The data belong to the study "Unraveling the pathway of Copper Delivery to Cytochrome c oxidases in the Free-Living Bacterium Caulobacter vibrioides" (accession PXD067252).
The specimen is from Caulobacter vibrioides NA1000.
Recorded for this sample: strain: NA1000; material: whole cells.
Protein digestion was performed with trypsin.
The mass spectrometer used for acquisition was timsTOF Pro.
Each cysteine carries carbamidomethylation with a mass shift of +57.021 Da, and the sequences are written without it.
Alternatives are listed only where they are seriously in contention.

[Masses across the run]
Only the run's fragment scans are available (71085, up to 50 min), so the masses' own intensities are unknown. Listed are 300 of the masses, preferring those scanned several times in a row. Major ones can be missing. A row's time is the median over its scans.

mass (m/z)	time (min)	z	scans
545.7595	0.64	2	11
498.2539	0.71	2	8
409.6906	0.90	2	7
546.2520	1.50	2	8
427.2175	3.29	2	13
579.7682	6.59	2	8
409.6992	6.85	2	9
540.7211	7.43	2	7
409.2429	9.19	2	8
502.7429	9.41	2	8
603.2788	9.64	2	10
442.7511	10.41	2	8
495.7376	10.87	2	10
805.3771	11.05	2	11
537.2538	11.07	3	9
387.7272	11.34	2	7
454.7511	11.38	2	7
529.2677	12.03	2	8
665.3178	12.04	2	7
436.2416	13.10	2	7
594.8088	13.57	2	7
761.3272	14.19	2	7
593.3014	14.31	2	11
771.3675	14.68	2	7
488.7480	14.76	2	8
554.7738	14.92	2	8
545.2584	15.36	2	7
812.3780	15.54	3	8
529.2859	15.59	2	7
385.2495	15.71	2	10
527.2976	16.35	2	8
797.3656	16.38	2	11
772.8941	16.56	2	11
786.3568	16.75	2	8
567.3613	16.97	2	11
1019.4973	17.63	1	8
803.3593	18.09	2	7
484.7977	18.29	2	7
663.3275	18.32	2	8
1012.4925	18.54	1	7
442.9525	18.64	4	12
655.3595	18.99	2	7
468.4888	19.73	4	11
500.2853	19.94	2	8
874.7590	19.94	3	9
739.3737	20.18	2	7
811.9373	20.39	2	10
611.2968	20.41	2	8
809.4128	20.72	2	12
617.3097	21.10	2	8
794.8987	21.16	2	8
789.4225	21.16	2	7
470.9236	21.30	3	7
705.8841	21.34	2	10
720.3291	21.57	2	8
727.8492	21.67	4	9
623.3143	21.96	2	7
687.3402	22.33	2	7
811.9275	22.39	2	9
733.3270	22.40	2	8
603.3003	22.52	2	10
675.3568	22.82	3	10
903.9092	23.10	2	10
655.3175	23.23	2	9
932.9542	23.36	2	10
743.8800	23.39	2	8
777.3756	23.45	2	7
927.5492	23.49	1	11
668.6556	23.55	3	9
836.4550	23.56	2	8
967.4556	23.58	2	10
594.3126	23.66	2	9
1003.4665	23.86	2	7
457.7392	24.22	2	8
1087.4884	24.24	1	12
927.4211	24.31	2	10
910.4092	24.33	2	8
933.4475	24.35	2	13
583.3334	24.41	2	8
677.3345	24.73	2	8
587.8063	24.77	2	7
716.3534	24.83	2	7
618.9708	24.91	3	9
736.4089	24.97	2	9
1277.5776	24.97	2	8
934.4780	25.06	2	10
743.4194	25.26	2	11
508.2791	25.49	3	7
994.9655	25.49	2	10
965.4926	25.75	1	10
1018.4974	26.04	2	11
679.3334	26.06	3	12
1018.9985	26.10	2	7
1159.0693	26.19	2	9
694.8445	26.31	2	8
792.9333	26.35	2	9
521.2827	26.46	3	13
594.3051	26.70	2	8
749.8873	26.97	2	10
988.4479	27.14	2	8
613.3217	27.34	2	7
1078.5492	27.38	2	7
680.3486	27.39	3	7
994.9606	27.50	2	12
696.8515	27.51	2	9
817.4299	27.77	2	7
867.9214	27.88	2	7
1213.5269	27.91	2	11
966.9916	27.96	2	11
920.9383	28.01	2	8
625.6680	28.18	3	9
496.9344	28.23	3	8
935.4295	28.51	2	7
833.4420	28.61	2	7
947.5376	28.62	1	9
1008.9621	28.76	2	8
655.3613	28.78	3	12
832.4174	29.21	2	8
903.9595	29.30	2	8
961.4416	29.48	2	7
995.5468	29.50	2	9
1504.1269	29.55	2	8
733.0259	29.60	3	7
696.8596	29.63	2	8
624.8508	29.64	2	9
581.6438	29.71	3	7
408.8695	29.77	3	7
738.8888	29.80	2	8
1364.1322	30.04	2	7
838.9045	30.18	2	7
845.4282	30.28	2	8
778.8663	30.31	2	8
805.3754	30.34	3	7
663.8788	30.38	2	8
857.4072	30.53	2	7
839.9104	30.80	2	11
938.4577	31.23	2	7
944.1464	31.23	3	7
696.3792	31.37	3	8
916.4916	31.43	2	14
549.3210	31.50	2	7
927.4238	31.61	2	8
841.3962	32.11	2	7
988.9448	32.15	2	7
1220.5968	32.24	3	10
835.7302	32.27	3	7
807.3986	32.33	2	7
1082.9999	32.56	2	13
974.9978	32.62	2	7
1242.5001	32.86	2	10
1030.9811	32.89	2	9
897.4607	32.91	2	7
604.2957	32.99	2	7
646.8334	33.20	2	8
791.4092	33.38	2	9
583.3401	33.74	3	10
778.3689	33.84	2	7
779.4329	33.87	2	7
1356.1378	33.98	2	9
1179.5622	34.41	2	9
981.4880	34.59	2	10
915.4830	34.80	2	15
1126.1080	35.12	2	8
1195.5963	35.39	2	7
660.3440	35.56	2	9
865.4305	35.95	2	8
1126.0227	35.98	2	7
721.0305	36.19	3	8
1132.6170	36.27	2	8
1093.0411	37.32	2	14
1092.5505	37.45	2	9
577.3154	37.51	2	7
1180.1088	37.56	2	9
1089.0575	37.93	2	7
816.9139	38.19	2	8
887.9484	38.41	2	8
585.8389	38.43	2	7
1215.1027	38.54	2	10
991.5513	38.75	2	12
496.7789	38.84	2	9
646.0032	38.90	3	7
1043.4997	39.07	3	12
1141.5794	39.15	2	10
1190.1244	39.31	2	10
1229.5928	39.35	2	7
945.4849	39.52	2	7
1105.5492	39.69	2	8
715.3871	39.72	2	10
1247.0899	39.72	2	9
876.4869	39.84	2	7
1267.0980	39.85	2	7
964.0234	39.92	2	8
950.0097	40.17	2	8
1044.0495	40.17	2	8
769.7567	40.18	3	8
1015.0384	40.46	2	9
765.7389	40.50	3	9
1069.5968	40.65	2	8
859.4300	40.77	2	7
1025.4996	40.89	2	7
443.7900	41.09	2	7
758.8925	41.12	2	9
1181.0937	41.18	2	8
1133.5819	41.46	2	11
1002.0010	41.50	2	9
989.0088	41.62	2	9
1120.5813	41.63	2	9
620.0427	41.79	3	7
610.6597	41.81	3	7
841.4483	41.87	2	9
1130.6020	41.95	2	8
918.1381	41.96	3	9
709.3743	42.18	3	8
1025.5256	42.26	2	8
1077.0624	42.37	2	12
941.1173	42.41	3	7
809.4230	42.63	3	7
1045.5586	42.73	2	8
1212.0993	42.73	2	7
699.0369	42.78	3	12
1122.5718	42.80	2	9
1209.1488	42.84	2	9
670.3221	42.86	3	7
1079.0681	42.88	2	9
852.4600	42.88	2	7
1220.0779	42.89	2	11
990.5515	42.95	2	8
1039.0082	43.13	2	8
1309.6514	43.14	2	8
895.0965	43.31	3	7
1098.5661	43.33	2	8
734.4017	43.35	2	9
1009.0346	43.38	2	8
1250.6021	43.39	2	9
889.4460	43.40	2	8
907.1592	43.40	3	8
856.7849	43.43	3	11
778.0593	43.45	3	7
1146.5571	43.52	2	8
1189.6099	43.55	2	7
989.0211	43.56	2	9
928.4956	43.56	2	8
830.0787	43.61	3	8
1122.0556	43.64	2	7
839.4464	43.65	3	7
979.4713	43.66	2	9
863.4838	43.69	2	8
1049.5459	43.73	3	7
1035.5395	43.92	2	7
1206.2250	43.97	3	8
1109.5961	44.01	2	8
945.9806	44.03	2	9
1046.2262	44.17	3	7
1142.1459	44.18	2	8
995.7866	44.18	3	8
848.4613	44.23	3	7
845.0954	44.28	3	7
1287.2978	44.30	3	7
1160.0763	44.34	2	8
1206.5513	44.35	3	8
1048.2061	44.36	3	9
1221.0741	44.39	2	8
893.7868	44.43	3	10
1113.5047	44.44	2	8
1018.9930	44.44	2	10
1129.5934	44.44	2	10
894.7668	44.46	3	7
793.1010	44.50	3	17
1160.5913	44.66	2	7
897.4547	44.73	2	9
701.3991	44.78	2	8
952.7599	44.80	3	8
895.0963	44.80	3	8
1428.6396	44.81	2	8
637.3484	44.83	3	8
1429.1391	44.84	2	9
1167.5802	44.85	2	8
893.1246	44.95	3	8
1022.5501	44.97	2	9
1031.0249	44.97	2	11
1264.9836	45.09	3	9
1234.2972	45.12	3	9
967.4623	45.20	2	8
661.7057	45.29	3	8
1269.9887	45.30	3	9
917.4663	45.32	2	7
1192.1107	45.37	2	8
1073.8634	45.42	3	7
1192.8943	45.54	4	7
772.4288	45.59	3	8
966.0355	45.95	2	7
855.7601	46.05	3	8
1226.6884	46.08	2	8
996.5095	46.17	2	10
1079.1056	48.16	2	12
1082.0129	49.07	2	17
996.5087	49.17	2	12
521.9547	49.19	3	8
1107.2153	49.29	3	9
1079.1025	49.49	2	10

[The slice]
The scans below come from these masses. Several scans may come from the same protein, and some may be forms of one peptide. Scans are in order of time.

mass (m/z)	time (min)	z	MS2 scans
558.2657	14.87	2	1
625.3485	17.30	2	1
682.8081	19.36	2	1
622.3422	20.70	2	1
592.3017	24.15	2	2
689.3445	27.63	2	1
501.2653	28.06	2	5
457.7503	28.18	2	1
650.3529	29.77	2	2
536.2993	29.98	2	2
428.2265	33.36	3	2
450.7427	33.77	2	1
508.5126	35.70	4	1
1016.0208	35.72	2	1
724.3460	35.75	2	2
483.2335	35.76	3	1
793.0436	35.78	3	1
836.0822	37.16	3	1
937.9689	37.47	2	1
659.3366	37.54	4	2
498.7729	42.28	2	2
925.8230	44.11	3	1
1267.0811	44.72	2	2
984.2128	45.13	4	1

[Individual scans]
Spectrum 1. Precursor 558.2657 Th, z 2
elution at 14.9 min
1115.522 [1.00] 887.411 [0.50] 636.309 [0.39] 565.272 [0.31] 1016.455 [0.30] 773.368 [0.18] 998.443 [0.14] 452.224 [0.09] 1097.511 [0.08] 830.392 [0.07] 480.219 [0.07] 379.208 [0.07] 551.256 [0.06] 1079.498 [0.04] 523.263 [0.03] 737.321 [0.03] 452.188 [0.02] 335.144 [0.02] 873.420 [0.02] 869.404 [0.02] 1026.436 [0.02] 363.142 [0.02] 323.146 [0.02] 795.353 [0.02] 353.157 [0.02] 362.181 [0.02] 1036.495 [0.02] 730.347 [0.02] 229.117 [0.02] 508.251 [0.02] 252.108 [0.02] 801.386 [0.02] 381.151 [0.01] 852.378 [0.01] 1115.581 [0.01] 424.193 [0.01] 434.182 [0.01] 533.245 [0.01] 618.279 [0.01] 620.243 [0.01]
Fragment annotation: y3 at 379.208; y4 at 508.251; y5 at 565.272; y6 at 636.309; y7 at 773.368; y8 at 830.392; y9 at 887.411; y10 at 1016.455; b2 at 229.117; b5 at 480.219; b6 at 551.256; b8 at 737.321; y3-NH3 at 362.181; y9-H2O at 869.404; y10-H2O at 998.443; b6-H2O at 533.245; a5 at 452.224; a6 at 523.263; parent at 1115.522; internal GGH at 252.108; internal GGHA at 323.146; internal EGGH at 381.151
Candidate peptides:
1. VEGGHAGEFGR	firm
From: GMP synthase [glutamine-hydrolyzing] (guaA, B8GVI7)

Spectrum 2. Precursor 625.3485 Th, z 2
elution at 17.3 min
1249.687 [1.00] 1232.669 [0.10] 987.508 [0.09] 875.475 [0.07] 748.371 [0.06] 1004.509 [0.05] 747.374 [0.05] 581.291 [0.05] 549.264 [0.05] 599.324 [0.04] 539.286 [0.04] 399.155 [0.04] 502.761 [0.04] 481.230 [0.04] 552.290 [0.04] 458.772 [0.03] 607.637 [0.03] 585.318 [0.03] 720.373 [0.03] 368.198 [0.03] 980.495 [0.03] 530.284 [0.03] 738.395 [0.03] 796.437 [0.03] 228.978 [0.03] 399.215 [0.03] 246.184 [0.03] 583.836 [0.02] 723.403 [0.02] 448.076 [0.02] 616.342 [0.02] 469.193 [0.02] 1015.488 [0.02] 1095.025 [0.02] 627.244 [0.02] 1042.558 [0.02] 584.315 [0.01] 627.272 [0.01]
Fragment annotation: y2 at 246.184; y6 at 723.403; y9 at 980.495; b6 at 584.315; b7 at 747.374; b8 at 875.475; b9 at 1004.509; b9(2+) at 502.761; b10(2+) at 552.290; b3-NH3 at 368.198; b9-NH3 at 987.508; parent-H2O(2+) at 616.342; parent at 1249.687
Candidate peptides:
1. RLDAAGYKEVK	firm
From: Threonine--tRNA ligase (thrS, B8GZS7)

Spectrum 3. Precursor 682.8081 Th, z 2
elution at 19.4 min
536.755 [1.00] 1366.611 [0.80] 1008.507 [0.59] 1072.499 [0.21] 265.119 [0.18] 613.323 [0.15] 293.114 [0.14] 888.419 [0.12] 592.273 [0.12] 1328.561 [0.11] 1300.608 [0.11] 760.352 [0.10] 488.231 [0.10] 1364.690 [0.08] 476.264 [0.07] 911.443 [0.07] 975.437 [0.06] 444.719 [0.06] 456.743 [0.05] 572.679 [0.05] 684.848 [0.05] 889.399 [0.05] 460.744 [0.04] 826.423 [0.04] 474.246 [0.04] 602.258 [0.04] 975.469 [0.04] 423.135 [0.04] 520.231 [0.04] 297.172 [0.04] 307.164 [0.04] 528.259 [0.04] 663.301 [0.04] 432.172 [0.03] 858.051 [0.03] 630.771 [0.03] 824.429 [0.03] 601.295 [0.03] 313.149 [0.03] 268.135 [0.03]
Fragment annotation: y4 at 476.264; y5 at 613.323; y6 at 760.352; y8 at 888.419; y8(2+) at 444.719; y9 at 975.437; y9(2+) at 488.231; y10 at 1072.499; y10(2+) at 536.755; b2 at 293.114; y10-CH4SO at 1008.507; y11-H2O(2+) at 592.273; a2 at 265.119; internal PSGA at 313.149
Candidate peptides:
1. YEPSGAM[Oxidation]HGIMR	firm
From: Threonine--tRNA ligase (thrS, B8GZS7)

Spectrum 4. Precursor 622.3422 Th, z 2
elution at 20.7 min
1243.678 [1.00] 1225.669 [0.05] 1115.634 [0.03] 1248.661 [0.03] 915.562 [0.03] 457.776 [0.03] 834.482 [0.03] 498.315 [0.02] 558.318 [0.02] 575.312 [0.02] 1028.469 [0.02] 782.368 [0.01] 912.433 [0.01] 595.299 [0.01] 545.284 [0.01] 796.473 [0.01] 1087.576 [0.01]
Fragment annotation: y8(2+) at 457.776; y4-NH3 at 498.315; y7-NH3 at 796.473; b8-H2O at 782.368; parent at 1243.678
Candidate peptides:
1. EAETGQLALRR	tentative
From: Threonine--tRNA ligase (thrS, B8GZS7), if the peptide is right

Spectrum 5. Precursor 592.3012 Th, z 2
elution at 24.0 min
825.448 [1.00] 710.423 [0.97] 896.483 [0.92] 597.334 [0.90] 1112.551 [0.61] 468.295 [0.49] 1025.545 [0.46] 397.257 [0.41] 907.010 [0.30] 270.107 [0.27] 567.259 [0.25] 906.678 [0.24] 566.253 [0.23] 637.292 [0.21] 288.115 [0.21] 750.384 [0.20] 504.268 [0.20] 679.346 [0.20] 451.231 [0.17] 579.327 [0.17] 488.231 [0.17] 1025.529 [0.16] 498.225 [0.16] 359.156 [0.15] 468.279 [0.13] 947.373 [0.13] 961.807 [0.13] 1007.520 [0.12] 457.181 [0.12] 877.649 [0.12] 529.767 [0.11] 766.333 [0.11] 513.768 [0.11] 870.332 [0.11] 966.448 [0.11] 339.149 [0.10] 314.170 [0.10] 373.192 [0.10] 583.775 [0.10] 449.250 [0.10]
Fragment annotation: y3 at 397.257; y4 at 468.295; y5 at 597.334; y6 at 710.423; y7 at 825.448; y8 at 896.483; y9 at 1025.529; y10 at 1112.551; b3 at 288.115; b4 at 359.156; y5-H2O at 579.327; y9-H2O at 1007.520; y9-H2O(2+) at 504.268; b3-H2O at 270.107; internal LEA at 314.170; internal LEAH at 451.231
Candidate peptides:
1. ASEADLEAHLK	firm
From: Threonine--tRNA ligase (thrS, B8GZS7)

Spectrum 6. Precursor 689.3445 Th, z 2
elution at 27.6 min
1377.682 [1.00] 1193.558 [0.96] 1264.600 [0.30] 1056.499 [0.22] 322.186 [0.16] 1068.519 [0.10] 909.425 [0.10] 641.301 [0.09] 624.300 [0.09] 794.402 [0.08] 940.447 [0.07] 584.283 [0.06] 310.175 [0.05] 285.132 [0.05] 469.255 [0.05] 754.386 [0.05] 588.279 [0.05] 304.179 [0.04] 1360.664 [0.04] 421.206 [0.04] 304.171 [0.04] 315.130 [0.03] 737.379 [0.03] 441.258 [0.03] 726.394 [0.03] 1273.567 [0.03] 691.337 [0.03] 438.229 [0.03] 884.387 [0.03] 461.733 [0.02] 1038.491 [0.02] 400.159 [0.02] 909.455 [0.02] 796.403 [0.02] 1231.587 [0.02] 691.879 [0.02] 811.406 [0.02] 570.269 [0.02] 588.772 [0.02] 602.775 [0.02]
Fragment annotation: y2 at 310.175; y3 at 438.229; y5 at 624.300; y6 at 737.379; y7 at 794.402; y8 at 909.425; y9 at 1056.499; y10 at 1193.558; y11 at 1264.600; b3 at 322.186; b4 at 469.255; b5 at 584.283; b6 at 641.301; b7 at 754.386; b8 at 811.406; b9 at 940.447; b10 at 1068.519; b11 at 1231.587; y3-NH3 at 421.206; y9-H2O at 1038.491; y10-H2O(2+) at 588.279; y10-NH3(2+) at 588.772; b3-H2O at 304.179; a4 at 441.258; a7 at 726.394; parent at 1377.682; internal HF at 285.132; internal GEQ at 315.130; internal HFD at 400.159
Candidate peptides:
1. IAHFDGIGEQYK	firm
From: Threonine--tRNA ligase (thrS, B8GZS7)

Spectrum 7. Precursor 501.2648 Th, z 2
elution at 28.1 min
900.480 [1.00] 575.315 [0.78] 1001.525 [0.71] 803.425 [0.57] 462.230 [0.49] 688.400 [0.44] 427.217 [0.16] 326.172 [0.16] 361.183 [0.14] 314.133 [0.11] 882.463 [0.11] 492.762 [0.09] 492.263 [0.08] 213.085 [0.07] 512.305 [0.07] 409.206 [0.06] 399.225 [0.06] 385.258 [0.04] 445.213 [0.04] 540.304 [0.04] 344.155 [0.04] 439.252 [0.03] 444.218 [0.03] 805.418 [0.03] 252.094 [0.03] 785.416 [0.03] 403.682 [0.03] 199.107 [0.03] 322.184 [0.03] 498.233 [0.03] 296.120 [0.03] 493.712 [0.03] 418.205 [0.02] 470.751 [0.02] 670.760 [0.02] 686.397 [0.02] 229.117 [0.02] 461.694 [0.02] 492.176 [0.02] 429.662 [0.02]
Fragment annotation: y3 at 361.183; y4 at 462.230; y5 at 575.315; y6 at 688.400; y7 at 803.425; y8 at 900.480; b2 at 199.107; b3 at 314.133; b4 at 427.217; b5 at 540.304; y3-NH3 at 344.155; y4-H2O at 444.218; y7-H2O at 785.416; y8-H2O at 882.463; b3-H2O at 296.120; b4-H2O at 409.206; a4 at 399.225; a5 at 512.305; parent-H2O(2+) at 492.263; parent at 1001.525; internal PD at 213.085; internal DL at 229.117; internal PDL at 326.172; internal PDLL at 439.252; parent-H2O(2+) 13C at 492.762
Candidate peptides:
1. TPDLLTGER	firm
From: Threonine--tRNA ligase (thrS, B8GZS7)

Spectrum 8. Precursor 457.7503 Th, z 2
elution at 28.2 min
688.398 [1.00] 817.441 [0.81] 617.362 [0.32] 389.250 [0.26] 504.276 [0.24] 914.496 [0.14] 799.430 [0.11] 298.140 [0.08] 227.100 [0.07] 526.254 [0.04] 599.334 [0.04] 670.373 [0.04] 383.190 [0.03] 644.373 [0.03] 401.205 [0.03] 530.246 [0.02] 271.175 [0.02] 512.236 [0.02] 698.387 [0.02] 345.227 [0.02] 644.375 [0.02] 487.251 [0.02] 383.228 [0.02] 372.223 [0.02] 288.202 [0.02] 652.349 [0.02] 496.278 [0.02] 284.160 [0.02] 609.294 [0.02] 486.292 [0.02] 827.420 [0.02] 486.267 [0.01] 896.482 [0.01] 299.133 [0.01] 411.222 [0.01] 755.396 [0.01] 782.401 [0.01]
Fragment annotation: y2 at 288.202; y3 at 389.250; y4 at 504.276; y5 at 617.362; y6 at 688.398; y7 at 817.441; b2 at 227.100; b3 at 298.140; b4 at 411.222; b5 at 526.254; y2-NH3 at 271.175; y3-NH3 at 372.223; y4-H2O at 486.267; y4-NH3 at 487.251; y7-H2O at 799.430; b6-H2O at 609.294; a4 at 383.228; parent at 914.496; internal ALDT at 401.205
Candidate peptides:
1. PEALDTIR	firm
From: Threonine--tRNA ligase (thrS, B8GZS7)

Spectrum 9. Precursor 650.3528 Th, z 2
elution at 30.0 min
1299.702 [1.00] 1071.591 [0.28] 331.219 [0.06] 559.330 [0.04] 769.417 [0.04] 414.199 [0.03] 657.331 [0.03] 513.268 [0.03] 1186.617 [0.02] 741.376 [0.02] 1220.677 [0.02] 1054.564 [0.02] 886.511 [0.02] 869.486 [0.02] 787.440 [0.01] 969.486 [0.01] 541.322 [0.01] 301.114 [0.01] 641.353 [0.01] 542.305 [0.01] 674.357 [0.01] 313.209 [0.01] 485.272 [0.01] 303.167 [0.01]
Fragment annotation: y2 at 331.219; y4 at 559.330; y5 at 674.357; y6 at 787.440; y7 at 886.511; y9 at 1071.591; y10 at 1186.617; b4 at 414.199; b5 at 513.268; b7 at 741.376; b9 at 969.486; y2-H2O at 313.209; y4-H2O at 541.322; y4-NH3 at 542.305; y5-NH3 at 657.331; y7-NH3 at 869.486; y9-NH3 at 1054.564; a5 at 485.272; parent-H2O(2+) at 641.353; parent at 1299.702; internal DGQ at 301.114
Candidate peptides:
1. LDGQVLDLDRR	firm
From: Threonine--tRNA ligase (thrS, B8GZS7)

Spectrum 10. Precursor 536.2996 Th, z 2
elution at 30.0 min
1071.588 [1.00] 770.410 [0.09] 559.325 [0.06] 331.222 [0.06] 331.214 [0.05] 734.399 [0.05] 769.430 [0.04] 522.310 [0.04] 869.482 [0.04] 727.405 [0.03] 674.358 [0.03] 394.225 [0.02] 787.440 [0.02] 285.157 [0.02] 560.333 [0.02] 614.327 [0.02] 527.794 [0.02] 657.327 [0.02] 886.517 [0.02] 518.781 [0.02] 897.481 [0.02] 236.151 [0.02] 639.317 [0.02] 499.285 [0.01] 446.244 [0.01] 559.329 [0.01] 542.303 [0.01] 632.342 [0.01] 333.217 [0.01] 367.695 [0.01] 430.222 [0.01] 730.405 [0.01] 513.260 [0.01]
Relative to scan 9, this peptide measures about 228.11 Da lighter. Shared peaks include scan 9's y2, y4, y5, y6 and y7. Moved by the same mass: scan 9's b5 to 285.157 (b3 here), b7 to 513.260 (b5 here).
Fragment annotation: y2 at 331.222; y3 at 446.244; y4 at 559.329; y5 at 674.358; y6 at 787.440; y6(2+) at 394.225; y7 at 886.517; b3 at 285.157; b5 at 513.260; b8 at 897.481; y4-NH3 at 542.303; y5-NH3 at 657.327; y6-H2O at 769.430; y6-NH3 at 770.410; y7-NH3 at 869.482; parent-NH3(2+) at 527.794; parent at 1071.588
Candidate peptides:
1. GQVLDLDRR	firm
From: Threonine--tRNA ligase (thrS, B8GZS7)

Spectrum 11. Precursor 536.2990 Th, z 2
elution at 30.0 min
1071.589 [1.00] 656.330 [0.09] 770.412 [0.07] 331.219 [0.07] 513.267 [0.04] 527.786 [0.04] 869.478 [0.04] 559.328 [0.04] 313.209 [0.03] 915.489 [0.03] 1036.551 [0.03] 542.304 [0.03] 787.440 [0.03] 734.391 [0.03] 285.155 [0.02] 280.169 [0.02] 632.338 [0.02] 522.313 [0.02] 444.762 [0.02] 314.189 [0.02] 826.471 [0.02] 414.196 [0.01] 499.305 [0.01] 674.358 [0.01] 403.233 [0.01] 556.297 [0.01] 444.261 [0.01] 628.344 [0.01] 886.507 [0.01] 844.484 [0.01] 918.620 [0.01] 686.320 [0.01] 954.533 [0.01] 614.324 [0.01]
The same precursor as scan 10 and at about the same time. The peaks in common include that scan's b3, b5, y2, y4, y5, y6 and y7.
Fragment annotation: y2 at 331.219; y4 at 559.328; y4(2+) at 280.169; y5 at 674.358; y6 at 787.440; y7 at 886.507; b3 at 285.155; b5 at 513.267; y2-H2O at 313.209; y2-NH3 at 314.189; y4-NH3 at 542.304; y6-NH3 at 770.412; y7-NH3 at 869.478; parent-NH3(2+) at 527.786; parent at 1071.589
Candidate peptides:
1. GQVLDLDRR	firm
From: Threonine--tRNA ligase (thrS, B8GZS7)

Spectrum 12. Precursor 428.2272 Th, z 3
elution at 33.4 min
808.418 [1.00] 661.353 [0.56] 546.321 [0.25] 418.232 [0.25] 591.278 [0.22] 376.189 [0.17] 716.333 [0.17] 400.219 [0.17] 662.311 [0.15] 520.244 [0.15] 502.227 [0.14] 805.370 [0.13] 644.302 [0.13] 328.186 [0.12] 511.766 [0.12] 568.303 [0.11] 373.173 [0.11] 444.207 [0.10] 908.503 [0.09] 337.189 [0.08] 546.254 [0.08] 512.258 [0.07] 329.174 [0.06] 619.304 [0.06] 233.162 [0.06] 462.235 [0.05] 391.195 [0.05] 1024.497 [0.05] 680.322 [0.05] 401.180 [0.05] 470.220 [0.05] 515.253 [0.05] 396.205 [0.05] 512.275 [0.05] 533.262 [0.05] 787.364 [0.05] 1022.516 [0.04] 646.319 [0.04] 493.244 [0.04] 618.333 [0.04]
Fragment annotation: y4 at 418.232; y5 at 546.321; y6 at 661.353; y7 at 808.418; y9 at 1022.516; y9(2+) at 511.766; y10(2+) at 568.303; b3 at 376.189; b9(2+) at 533.262; y4-H2O at 400.219; y7-NH3(2+) at 396.205; a2 at 233.162; internal IDV at 328.186; internal DKE at 373.173; internal FDK at 391.195; internal DKEA at 444.207; internal FDKE at 520.244
Candidate peptides:
1. FIDVFDKEAAK	firm
From: GMP synthase [glutamine-hydrolyzing] (guaA, B8GVI7)

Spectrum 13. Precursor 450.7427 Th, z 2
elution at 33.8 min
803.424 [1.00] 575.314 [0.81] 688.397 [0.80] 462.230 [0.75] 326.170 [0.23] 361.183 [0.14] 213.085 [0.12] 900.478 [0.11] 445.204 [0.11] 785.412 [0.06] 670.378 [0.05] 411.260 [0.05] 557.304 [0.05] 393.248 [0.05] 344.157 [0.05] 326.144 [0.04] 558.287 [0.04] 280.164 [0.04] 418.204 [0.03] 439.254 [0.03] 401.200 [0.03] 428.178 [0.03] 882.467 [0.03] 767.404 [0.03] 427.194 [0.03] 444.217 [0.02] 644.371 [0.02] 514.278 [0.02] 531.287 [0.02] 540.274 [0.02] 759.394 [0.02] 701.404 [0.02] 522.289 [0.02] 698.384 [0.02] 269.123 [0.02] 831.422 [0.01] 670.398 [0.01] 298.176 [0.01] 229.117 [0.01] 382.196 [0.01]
Compared with scan 7, this peptide measures about 101.04 Da lighter. The peaks in common include scan 7's y3, y4, y5, y6 and y7. Moved by the same mass: that scan's b3 to 213.085 (b2 here), b4 to 326.170 (b3 here), b5 to 439.254 (b4 here).
Fragment annotation: y3 at 361.183; y4 at 462.230; y5 at 575.314; y6 at 688.397; y7 at 803.424; b2 at 213.085; b3 at 326.170; b4 at 439.254; y3-NH3 at 344.157; y4-H2O at 444.217; y4-NH3 at 445.204; y5-H2O at 557.304; y5-NH3 at 558.287; y7-H2O at 785.412; b5-H2O at 522.289; a3 at 298.176; a4 at 411.260; parent at 900.478; internal DL at 229.117; internal LTGE at 401.200
Candidate peptides:
1. PDLLTGER	firm
From: Threonine--tRNA ligase (thrS, B8GZS7)

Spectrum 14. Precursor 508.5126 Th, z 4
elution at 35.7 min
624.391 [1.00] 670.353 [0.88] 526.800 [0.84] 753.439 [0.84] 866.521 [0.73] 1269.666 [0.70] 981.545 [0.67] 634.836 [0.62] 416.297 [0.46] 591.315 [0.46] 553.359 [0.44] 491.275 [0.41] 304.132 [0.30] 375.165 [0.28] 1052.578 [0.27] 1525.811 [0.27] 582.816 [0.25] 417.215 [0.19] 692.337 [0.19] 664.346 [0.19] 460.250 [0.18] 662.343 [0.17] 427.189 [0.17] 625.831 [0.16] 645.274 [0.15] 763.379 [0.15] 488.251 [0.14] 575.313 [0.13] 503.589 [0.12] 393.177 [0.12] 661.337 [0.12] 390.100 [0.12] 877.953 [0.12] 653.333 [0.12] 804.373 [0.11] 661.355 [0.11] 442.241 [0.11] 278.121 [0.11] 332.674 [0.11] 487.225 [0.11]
Fragment annotation: y3 at 416.297; y4 at 553.359; y5 at 624.391; y6 at 753.439; y7 at 866.521; y8 at 981.545; y8(2+) at 491.275; y9 at 1052.578; y9(2+) at 526.800; y10(2+) at 591.315; y11(2+) at 634.836; y12(2+) at 670.353; y16(2+) at 877.953; b6 at 692.337; b7 at 763.379; y11-H2O(2+) at 625.831; y12-H2O(2+) at 661.355; b4-H2O at 417.215; b5-H2O at 488.251; a6 at 664.346; internal YGTA at 393.177
Candidate peptides:
1. IYGTAWASEADLEAHLKR	firm
From: Threonine--tRNA ligase (thrS, B8GZS7)

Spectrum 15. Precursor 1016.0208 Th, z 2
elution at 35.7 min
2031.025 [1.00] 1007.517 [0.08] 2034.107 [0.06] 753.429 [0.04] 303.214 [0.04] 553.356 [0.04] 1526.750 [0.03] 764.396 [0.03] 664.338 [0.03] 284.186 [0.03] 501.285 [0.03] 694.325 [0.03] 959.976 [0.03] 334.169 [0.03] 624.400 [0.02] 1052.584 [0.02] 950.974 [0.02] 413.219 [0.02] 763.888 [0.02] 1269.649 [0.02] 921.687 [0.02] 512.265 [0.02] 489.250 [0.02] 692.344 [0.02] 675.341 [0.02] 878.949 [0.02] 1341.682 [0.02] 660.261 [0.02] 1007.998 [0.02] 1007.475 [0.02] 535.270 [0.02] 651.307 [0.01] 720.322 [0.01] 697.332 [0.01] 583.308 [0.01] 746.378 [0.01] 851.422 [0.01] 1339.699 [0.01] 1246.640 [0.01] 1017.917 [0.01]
Same neutral mass as scan 14, at another charge and at about the same time. Recurring here: that scan's b6, y4, y5, y6 and y9.
Fragment annotation: y2 at 303.214; y4 at 553.356; y5 at 624.400; y6 at 753.429; y9 at 1052.584; y12 at 1339.699; b6 at 692.344; y17-NH3(2+) at 950.974; parent-NH3(2+) at 1007.517; parent at 2031.025
Candidate peptides:
1. IYGTAWASEADLEAHLKR	good
From: Threonine--tRNA ligase (thrS, B8GZS7)

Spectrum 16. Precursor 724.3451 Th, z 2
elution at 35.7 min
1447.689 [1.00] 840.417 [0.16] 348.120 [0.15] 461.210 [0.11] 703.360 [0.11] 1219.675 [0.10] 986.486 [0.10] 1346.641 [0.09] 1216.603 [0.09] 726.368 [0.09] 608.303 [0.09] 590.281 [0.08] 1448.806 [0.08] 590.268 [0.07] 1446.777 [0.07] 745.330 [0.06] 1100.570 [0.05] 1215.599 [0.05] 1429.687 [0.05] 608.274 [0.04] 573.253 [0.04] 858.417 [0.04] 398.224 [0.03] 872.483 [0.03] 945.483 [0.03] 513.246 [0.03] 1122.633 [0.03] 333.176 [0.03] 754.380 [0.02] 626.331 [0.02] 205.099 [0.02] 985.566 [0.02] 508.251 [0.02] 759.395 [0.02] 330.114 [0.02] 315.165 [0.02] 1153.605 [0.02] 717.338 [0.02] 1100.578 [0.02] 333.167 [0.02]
Fragment annotation: y3 at 333.176; y5 at 590.281; y6 at 703.360; y7 at 840.417; y9 at 1100.570; y10 at 1215.599; y10(2+) at 608.303; y11 at 1346.641; b3 at 348.120; b4 at 461.210; b5 at 608.274; b6 at 745.330; b7 at 858.417; b8 at 986.486; y3-H2O at 315.165; y5-NH3 at 573.253; b3-H2O at 330.114; b5-H2O at 590.268; a2 at 205.099; a6 at 717.338; parent at 1447.689; internal HIQE at 508.251; internal DLFH at 513.246
Candidate peptides:
1. TMDLFHIQEEGK	firm
From: Threonine--tRNA ligase (thrS, B8GZS7)
Apparently also in the isolation window: VEPHLIELVQDR (2+, m/z 724.40): y6 at 759.395; y7 at 872.483; y8 at 985.566; y10 at 1219.675

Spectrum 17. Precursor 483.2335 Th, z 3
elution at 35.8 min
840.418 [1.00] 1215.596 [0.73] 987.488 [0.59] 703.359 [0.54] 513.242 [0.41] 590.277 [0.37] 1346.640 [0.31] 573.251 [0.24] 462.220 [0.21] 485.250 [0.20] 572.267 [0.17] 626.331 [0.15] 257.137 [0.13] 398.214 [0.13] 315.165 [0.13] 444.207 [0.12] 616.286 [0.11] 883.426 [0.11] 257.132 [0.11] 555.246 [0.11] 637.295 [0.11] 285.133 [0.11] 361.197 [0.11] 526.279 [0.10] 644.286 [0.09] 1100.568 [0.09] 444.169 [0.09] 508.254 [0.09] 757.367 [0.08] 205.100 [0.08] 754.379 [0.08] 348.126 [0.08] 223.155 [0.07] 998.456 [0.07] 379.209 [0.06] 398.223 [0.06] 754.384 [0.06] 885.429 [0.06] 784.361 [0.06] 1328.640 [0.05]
Same neutral mass as scan 16, at another charge and at about the same time. Shared peaks include that scan's b3, y5, y6, y7, y9, y10 and y11.
Fragment annotation: y4 at 462.220; y5 at 590.277; y6 at 703.359; y7 at 840.418; y8 at 987.488; y9 at 1100.568; y10 at 1215.596; y11 at 1346.640; b3 at 348.126; y3-H2O at 315.165; y4-H2O at 444.207; y5-H2O at 572.267; y5-NH3 at 573.251; y11-H2O at 1328.640; a2 at 205.100; internal FH-CO at 257.137; internal FH at 285.133; internal HIQ at 379.209; internal QEEG at 444.169; internal HIQE at 508.254; internal DLFH at 513.242; internal FHIQ at 526.279
Candidate peptides:
1. TMDLFHIQEEGK	firm
From: Threonine--tRNA ligase (thrS, B8GZS7)

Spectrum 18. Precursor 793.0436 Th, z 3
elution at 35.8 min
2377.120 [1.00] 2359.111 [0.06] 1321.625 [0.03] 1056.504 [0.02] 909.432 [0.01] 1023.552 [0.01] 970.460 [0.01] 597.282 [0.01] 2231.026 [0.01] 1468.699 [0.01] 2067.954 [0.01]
Relative to scan 6, this peptide measures about 999.43 Da heavier. Shared peaks include scan 6's y8 and y9. Shifted by that mass: that scan's b3 to 1321.625 (b11 here), b4 to 1468.699 (b12 here), b10 to 2067.954 (b18 here), b11 to 2231.026 (b19 here).
Fragment annotation: y8 at 909.432; y9 at 1056.504; y10(2+) at 597.282; b11 at 1321.625; b12 at 1468.699; b17(2+) at 970.460; b18 at 2067.954; b19 at 2231.026; parent at 2377.120
Candidate peptides:
1. EVWDRNEAIAHFDGIGEQYK	good
From: Threonine--tRNA ligase (thrS, B8GZS7)

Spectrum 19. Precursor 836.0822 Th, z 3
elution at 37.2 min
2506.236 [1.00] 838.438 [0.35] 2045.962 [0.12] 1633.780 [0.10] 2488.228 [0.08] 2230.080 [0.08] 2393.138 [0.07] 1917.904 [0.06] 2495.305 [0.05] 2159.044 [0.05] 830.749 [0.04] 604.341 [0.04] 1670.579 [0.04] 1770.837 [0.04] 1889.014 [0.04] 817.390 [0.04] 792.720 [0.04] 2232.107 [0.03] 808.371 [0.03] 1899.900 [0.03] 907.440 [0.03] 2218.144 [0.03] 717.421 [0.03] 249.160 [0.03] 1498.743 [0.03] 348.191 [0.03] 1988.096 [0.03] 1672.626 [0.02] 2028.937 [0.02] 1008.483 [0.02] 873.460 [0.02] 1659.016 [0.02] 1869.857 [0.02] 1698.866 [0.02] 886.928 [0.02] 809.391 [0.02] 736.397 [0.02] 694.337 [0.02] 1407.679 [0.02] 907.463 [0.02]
Fragment annotation: y6 at 694.337; y7 at 808.371; y8 at 907.440; y9 at 1008.483; y12 at 1407.679; y14 at 1633.780; y14(2+) at 817.390; y15 at 1770.837; y16 at 1917.904; y17 at 2045.962; y18 at 2159.044; y19 at 2230.080; y20 at 2393.138; b3 at 348.191; b6 at 736.397; b7 at 873.460; b12 at 1498.743; b14 at 1698.866; y16-H2O at 1899.900; y17-NH3 at 2028.937; a2 at 249.160; parent at 2506.236
Candidate peptides:
1. IYALQFHPEVYHTVNGPAMYR	firm
From: GMP synthase [glutamine-hydrolyzing] (guaA, B8GVI7)

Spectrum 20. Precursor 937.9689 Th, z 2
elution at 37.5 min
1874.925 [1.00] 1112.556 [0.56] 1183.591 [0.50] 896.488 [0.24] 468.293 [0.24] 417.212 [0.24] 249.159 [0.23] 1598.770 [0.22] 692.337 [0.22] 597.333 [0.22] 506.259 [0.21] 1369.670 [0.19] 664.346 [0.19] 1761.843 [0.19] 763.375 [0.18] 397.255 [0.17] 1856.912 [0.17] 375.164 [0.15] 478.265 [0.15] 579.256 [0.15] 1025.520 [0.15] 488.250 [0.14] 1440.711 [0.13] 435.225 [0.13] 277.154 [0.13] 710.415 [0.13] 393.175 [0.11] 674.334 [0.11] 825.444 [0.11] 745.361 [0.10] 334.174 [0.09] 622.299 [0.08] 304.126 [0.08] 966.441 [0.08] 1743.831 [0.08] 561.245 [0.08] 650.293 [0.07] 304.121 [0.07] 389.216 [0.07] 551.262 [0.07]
Compared with scan 14, this peptide measures about 156.10 Da lighter. Recurring here: scan 14's b6 and b7. Moved by the same mass: that scan's y4 to 397.255 (y3 here), y5 to 468.293 (y4 here), y6 to 597.333 (y5 here), y7 to 710.415 (y6 here), y8 to 825.444 (y7 here).
Fragment annotation: y3 at 397.255; y4 at 468.293; y5 at 597.333; y6 at 710.415; y7 at 825.444; y8 at 896.488; y9 at 1025.520; y10 at 1112.556; y11 at 1183.591; y12 at 1369.670; y13 at 1440.711; y15 at 1598.770; y16 at 1761.843; b2 at 277.154; b3 at 334.174; b4 at 435.225; b5 at 506.259; b6 at 692.337; b7 at 763.375; y16-H2O at 1743.831; b4-H2O at 417.212; b5-H2O at 488.250; b6-H2O at 674.334; b7-H2O at 745.361; a2 at 249.159; a5 at 478.265; a6 at 664.346; parent at 1874.925; internal YGTA at 393.175
Candidate peptides:
1. IYGTAWASEADLEAHLK	firm
From: Threonine--tRNA ligase (thrS, B8GZS7)

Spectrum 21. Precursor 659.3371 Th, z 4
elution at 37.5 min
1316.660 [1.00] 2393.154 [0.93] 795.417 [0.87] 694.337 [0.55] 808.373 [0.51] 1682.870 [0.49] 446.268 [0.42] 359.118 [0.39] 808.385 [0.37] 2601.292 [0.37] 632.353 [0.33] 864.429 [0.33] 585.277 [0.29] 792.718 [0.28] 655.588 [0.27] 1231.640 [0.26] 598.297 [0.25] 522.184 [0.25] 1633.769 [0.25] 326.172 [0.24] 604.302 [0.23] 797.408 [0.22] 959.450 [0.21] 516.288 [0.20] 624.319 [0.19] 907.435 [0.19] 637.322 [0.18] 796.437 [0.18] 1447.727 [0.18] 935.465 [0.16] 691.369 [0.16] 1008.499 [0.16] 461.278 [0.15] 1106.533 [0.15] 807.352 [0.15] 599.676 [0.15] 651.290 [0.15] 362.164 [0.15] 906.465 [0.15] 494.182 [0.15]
Against scan 19, this peptide measures about 128.09 Da heavier. Shared peaks include scan 19's y6, y7, y8, y9, y14 and y20.
Fragment annotation: y5 at 637.322; y6 at 694.337; y7 at 808.373; y8 at 907.435; y9 at 1008.499; y14 at 1633.769; y16(2+) at 959.450; y20 at 2393.154; y14-H2O(2+) at 808.385; y19-H2O(2+) at 1106.533; internal PEV at 326.172; internal IYAL at 461.278
Candidate peptides:
1. KIYALQFHPEVYHTVNGPAMYR	good
From: GMP synthase [glutamine-hydrolyzing] (guaA, B8GVI7)

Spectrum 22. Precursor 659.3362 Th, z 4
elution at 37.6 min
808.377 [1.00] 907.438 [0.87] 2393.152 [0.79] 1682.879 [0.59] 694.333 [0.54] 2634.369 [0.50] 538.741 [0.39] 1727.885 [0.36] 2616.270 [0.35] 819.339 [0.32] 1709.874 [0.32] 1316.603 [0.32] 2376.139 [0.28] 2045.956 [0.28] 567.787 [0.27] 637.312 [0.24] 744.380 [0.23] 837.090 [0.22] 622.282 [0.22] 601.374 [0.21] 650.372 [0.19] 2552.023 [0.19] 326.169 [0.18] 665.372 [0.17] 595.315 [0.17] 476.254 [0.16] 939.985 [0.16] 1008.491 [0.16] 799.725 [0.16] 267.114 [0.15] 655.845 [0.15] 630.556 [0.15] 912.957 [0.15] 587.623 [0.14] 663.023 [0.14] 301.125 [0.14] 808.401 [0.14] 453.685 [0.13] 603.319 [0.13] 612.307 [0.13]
Same precursor as scan 21 and at about the same time. Recurring here: scan 21's y5, y6, y7, y8, y9 and y20.
Fragment annotation: y5 at 637.312; y6 at 694.333; y7 at 808.377; y8 at 907.438; y9 at 1008.491; y17 at 2045.956; y20 at 2393.152; b14 at 1727.885; y20-NH3 at 2376.139; b14-H2O at 1709.874; internal PEV at 326.169
Candidate peptides:
1. KIYALQFHPEVYHTVNGPAMYR	good
From: GMP synthase [glutamine-hydrolyzing] (guaA, B8GVI7)

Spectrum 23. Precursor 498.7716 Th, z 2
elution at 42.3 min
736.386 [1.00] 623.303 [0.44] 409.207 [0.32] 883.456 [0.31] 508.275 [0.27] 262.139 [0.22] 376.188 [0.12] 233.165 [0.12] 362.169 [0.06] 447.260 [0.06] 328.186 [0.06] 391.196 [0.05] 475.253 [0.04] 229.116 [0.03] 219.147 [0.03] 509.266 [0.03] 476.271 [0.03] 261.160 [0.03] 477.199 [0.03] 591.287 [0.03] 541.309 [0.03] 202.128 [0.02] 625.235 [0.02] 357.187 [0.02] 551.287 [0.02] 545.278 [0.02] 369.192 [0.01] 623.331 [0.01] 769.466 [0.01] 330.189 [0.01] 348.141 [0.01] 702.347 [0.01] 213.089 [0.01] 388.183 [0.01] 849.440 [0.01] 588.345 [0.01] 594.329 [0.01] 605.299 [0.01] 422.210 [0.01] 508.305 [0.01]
Fragment annotation: y2 at 262.139; y3 at 409.207; y4 at 508.275; y5 at 623.303; y6 at 736.386; y7 at 883.456; b2 at 261.160; y3-H2O at 391.196; a2 at 233.165; internal ID at 229.116; internal IDV at 328.186; internal DVF at 362.169; internal FID at 376.188; internal FIDV at 475.253; internal DVFD at 477.199
Candidate peptides:
1. LFIDVFDK	firm
From: GMP synthase [glutamine-hydrolyzing] (guaA, B8GVI7)

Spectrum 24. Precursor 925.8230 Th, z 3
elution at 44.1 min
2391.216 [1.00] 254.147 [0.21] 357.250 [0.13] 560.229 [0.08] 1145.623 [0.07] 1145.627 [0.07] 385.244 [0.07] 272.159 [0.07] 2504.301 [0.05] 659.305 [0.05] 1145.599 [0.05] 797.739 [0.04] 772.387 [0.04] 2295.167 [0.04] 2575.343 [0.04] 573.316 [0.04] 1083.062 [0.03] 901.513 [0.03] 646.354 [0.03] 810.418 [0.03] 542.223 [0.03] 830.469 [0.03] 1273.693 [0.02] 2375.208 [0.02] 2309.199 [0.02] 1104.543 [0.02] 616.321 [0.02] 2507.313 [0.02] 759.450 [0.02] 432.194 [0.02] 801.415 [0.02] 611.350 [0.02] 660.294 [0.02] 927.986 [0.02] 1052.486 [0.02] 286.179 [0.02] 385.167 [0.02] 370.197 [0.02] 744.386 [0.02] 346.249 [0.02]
Fragment annotation: y3 at 346.249; y6 at 646.354; y7 at 759.450; y8 at 830.469; y9 at 901.513; y11 at 1145.627; y11(2+) at 573.316; y13 at 1273.693; y17(2+) at 810.418; y22(2+) at 1083.062; y24 at 2391.216; y25 at 2504.301; y26 at 2575.343; b3 at 272.159; b4 at 385.244; b6 at 611.350; y17-H2O(2+) at 801.415; b3-H2O at 254.147; a4 at 357.250; internal PEGFEV at 659.305
Candidate peptides:
1. VTAIPEGFEVIGTSTGAPFAAIANDAKK	good
From: GMP synthase [glutamine-hydrolyzing] (guaA, B8GVI7)

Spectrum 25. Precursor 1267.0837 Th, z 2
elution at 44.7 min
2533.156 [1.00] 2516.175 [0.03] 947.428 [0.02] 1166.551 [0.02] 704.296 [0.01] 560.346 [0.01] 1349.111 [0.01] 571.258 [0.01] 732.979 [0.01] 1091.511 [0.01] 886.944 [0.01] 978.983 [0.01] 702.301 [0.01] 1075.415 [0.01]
Fragment annotation: y5 at 571.258; y6 at 702.301; b9 at 947.428; parent at 2533.156
Candidate peptides:
1. DSPMFQGLAGVGGVETVWMSHGDR	tentative
From: GMP synthase [glutamine-hydrolyzing] (guaA, B8GVI7), if the peptide is right

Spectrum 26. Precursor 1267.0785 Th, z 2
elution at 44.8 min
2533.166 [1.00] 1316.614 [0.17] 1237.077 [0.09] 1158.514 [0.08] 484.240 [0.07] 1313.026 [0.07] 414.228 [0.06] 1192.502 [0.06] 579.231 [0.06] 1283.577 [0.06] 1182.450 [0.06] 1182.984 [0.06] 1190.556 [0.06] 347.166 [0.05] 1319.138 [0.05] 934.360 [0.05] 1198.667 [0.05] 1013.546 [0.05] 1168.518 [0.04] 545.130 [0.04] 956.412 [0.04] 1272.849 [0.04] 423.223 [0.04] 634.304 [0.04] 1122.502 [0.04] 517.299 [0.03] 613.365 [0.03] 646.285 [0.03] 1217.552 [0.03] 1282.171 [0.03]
Fragment annotation: y3 at 347.166; b13 at 1217.552; b14 at 1316.614; b22(2+) at 1122.502; parent at 2533.166
Candidate peptides:
1. DSPMFQGLAGVGGVETVWMSHGDR	tentative
From: GMP synthase [glutamine-hydrolyzing] (guaA, B8GVI7), if the peptide is right

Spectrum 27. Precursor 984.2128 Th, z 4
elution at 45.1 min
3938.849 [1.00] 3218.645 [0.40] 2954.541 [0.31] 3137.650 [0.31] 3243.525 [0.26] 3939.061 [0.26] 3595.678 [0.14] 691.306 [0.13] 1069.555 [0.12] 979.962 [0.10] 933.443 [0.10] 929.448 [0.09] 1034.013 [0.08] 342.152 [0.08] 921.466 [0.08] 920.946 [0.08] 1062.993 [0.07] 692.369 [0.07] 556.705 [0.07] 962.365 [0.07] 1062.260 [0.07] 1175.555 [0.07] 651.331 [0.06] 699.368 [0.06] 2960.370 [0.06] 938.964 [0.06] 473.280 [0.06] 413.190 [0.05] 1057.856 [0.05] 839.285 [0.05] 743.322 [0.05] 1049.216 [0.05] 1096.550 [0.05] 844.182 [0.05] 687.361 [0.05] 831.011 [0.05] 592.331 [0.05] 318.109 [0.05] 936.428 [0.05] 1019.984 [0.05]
Fragment annotation: y6 at 692.369; y10(2+) at 592.331; y19(2+) at 1069.555; y29 at 3243.525; b3 at 342.152; b4 at 413.190; b6 at 691.306; parent-NH3(4+) at 979.962
Candidate peptides:
1. FGHAMFMCESAEGEVLAVKPMNCPGHIQIFNVGQK	tentative
From: Threonine--tRNA ligase (thrS, B8GZS7), if the peptide is right

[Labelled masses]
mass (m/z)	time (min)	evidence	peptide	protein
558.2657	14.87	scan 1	VEGGHAGEFGR	guaA
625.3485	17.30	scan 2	RLDAAGYKEVK	thrS
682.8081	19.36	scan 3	YEPSGAM[Oxidation]HGIMR	thrS
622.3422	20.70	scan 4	EAETGQLALRR (uncertain)	thrS, if the peptide is right
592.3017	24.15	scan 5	ASEADLEAHLK	thrS
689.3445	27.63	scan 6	IAHFDGIGEQYK	thrS
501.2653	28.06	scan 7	TPDLLTGER	thrS
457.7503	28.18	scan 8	PEALDTIR	thrS
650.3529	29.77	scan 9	LDGQVLDLDRR	thrS
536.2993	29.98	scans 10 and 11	GQVLDLDRR	thrS
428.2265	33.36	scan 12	FIDVFDKEAAK	guaA
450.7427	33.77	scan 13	PDLLTGER	thrS
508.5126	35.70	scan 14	IYGTAWASEADLEAHLKR	thrS
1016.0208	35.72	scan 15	IYGTAWASEADLEAHLKR	thrS
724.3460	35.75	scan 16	TMDLFHIQEEGK	thrS
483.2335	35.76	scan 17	TMDLFHIQEEGK	thrS
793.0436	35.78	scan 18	EVWDRNEAIAHFDGIGEQYK	thrS
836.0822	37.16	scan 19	IYALQFHPEVYHTVNGPAMYR	guaA
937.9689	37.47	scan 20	IYGTAWASEADLEAHLK	thrS
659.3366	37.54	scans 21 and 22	KIYALQFHPEVYHTVNGPAMYR	guaA
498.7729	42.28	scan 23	LFIDVFDK	guaA
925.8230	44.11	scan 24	VTAIPEGFEVIGTSTGAPFAAIANDAKK	guaA
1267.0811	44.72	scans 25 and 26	DSPMFQGLAGVGGVETVWMSHGDR (uncertain)	guaA, if the peptide is right
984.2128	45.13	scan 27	FGHAMFMCESAEGEVLAVKPMNCPGHIQIFNVGQK (uncertain)	thrS, if the peptide is right

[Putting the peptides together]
- Scans 1, 12, 19, 21, 22, 23 and 24: 6 peptides of GMP synthase [glutamine-hydrolyzing] (guaA, B8GVI7). These scans cover residues 100-110, 142-190 and 309-320 of its 520 residues. Scans 25 and 26 may belong here too.
- Scans 2, 3, 5, 6, 7, 8, 9, 10, 11, 13, 14, 15, 16, 17, 18 and 20: 13 peptides of Threonine--tRNA ligase (thrS, B8GZS7). These scans cover residues 40-50, 52-60, 70-77, 142-161, 223-240, 255-266, 289-299 and 370-381 of its 655 residues. Scans 4 and 27 may belong here too.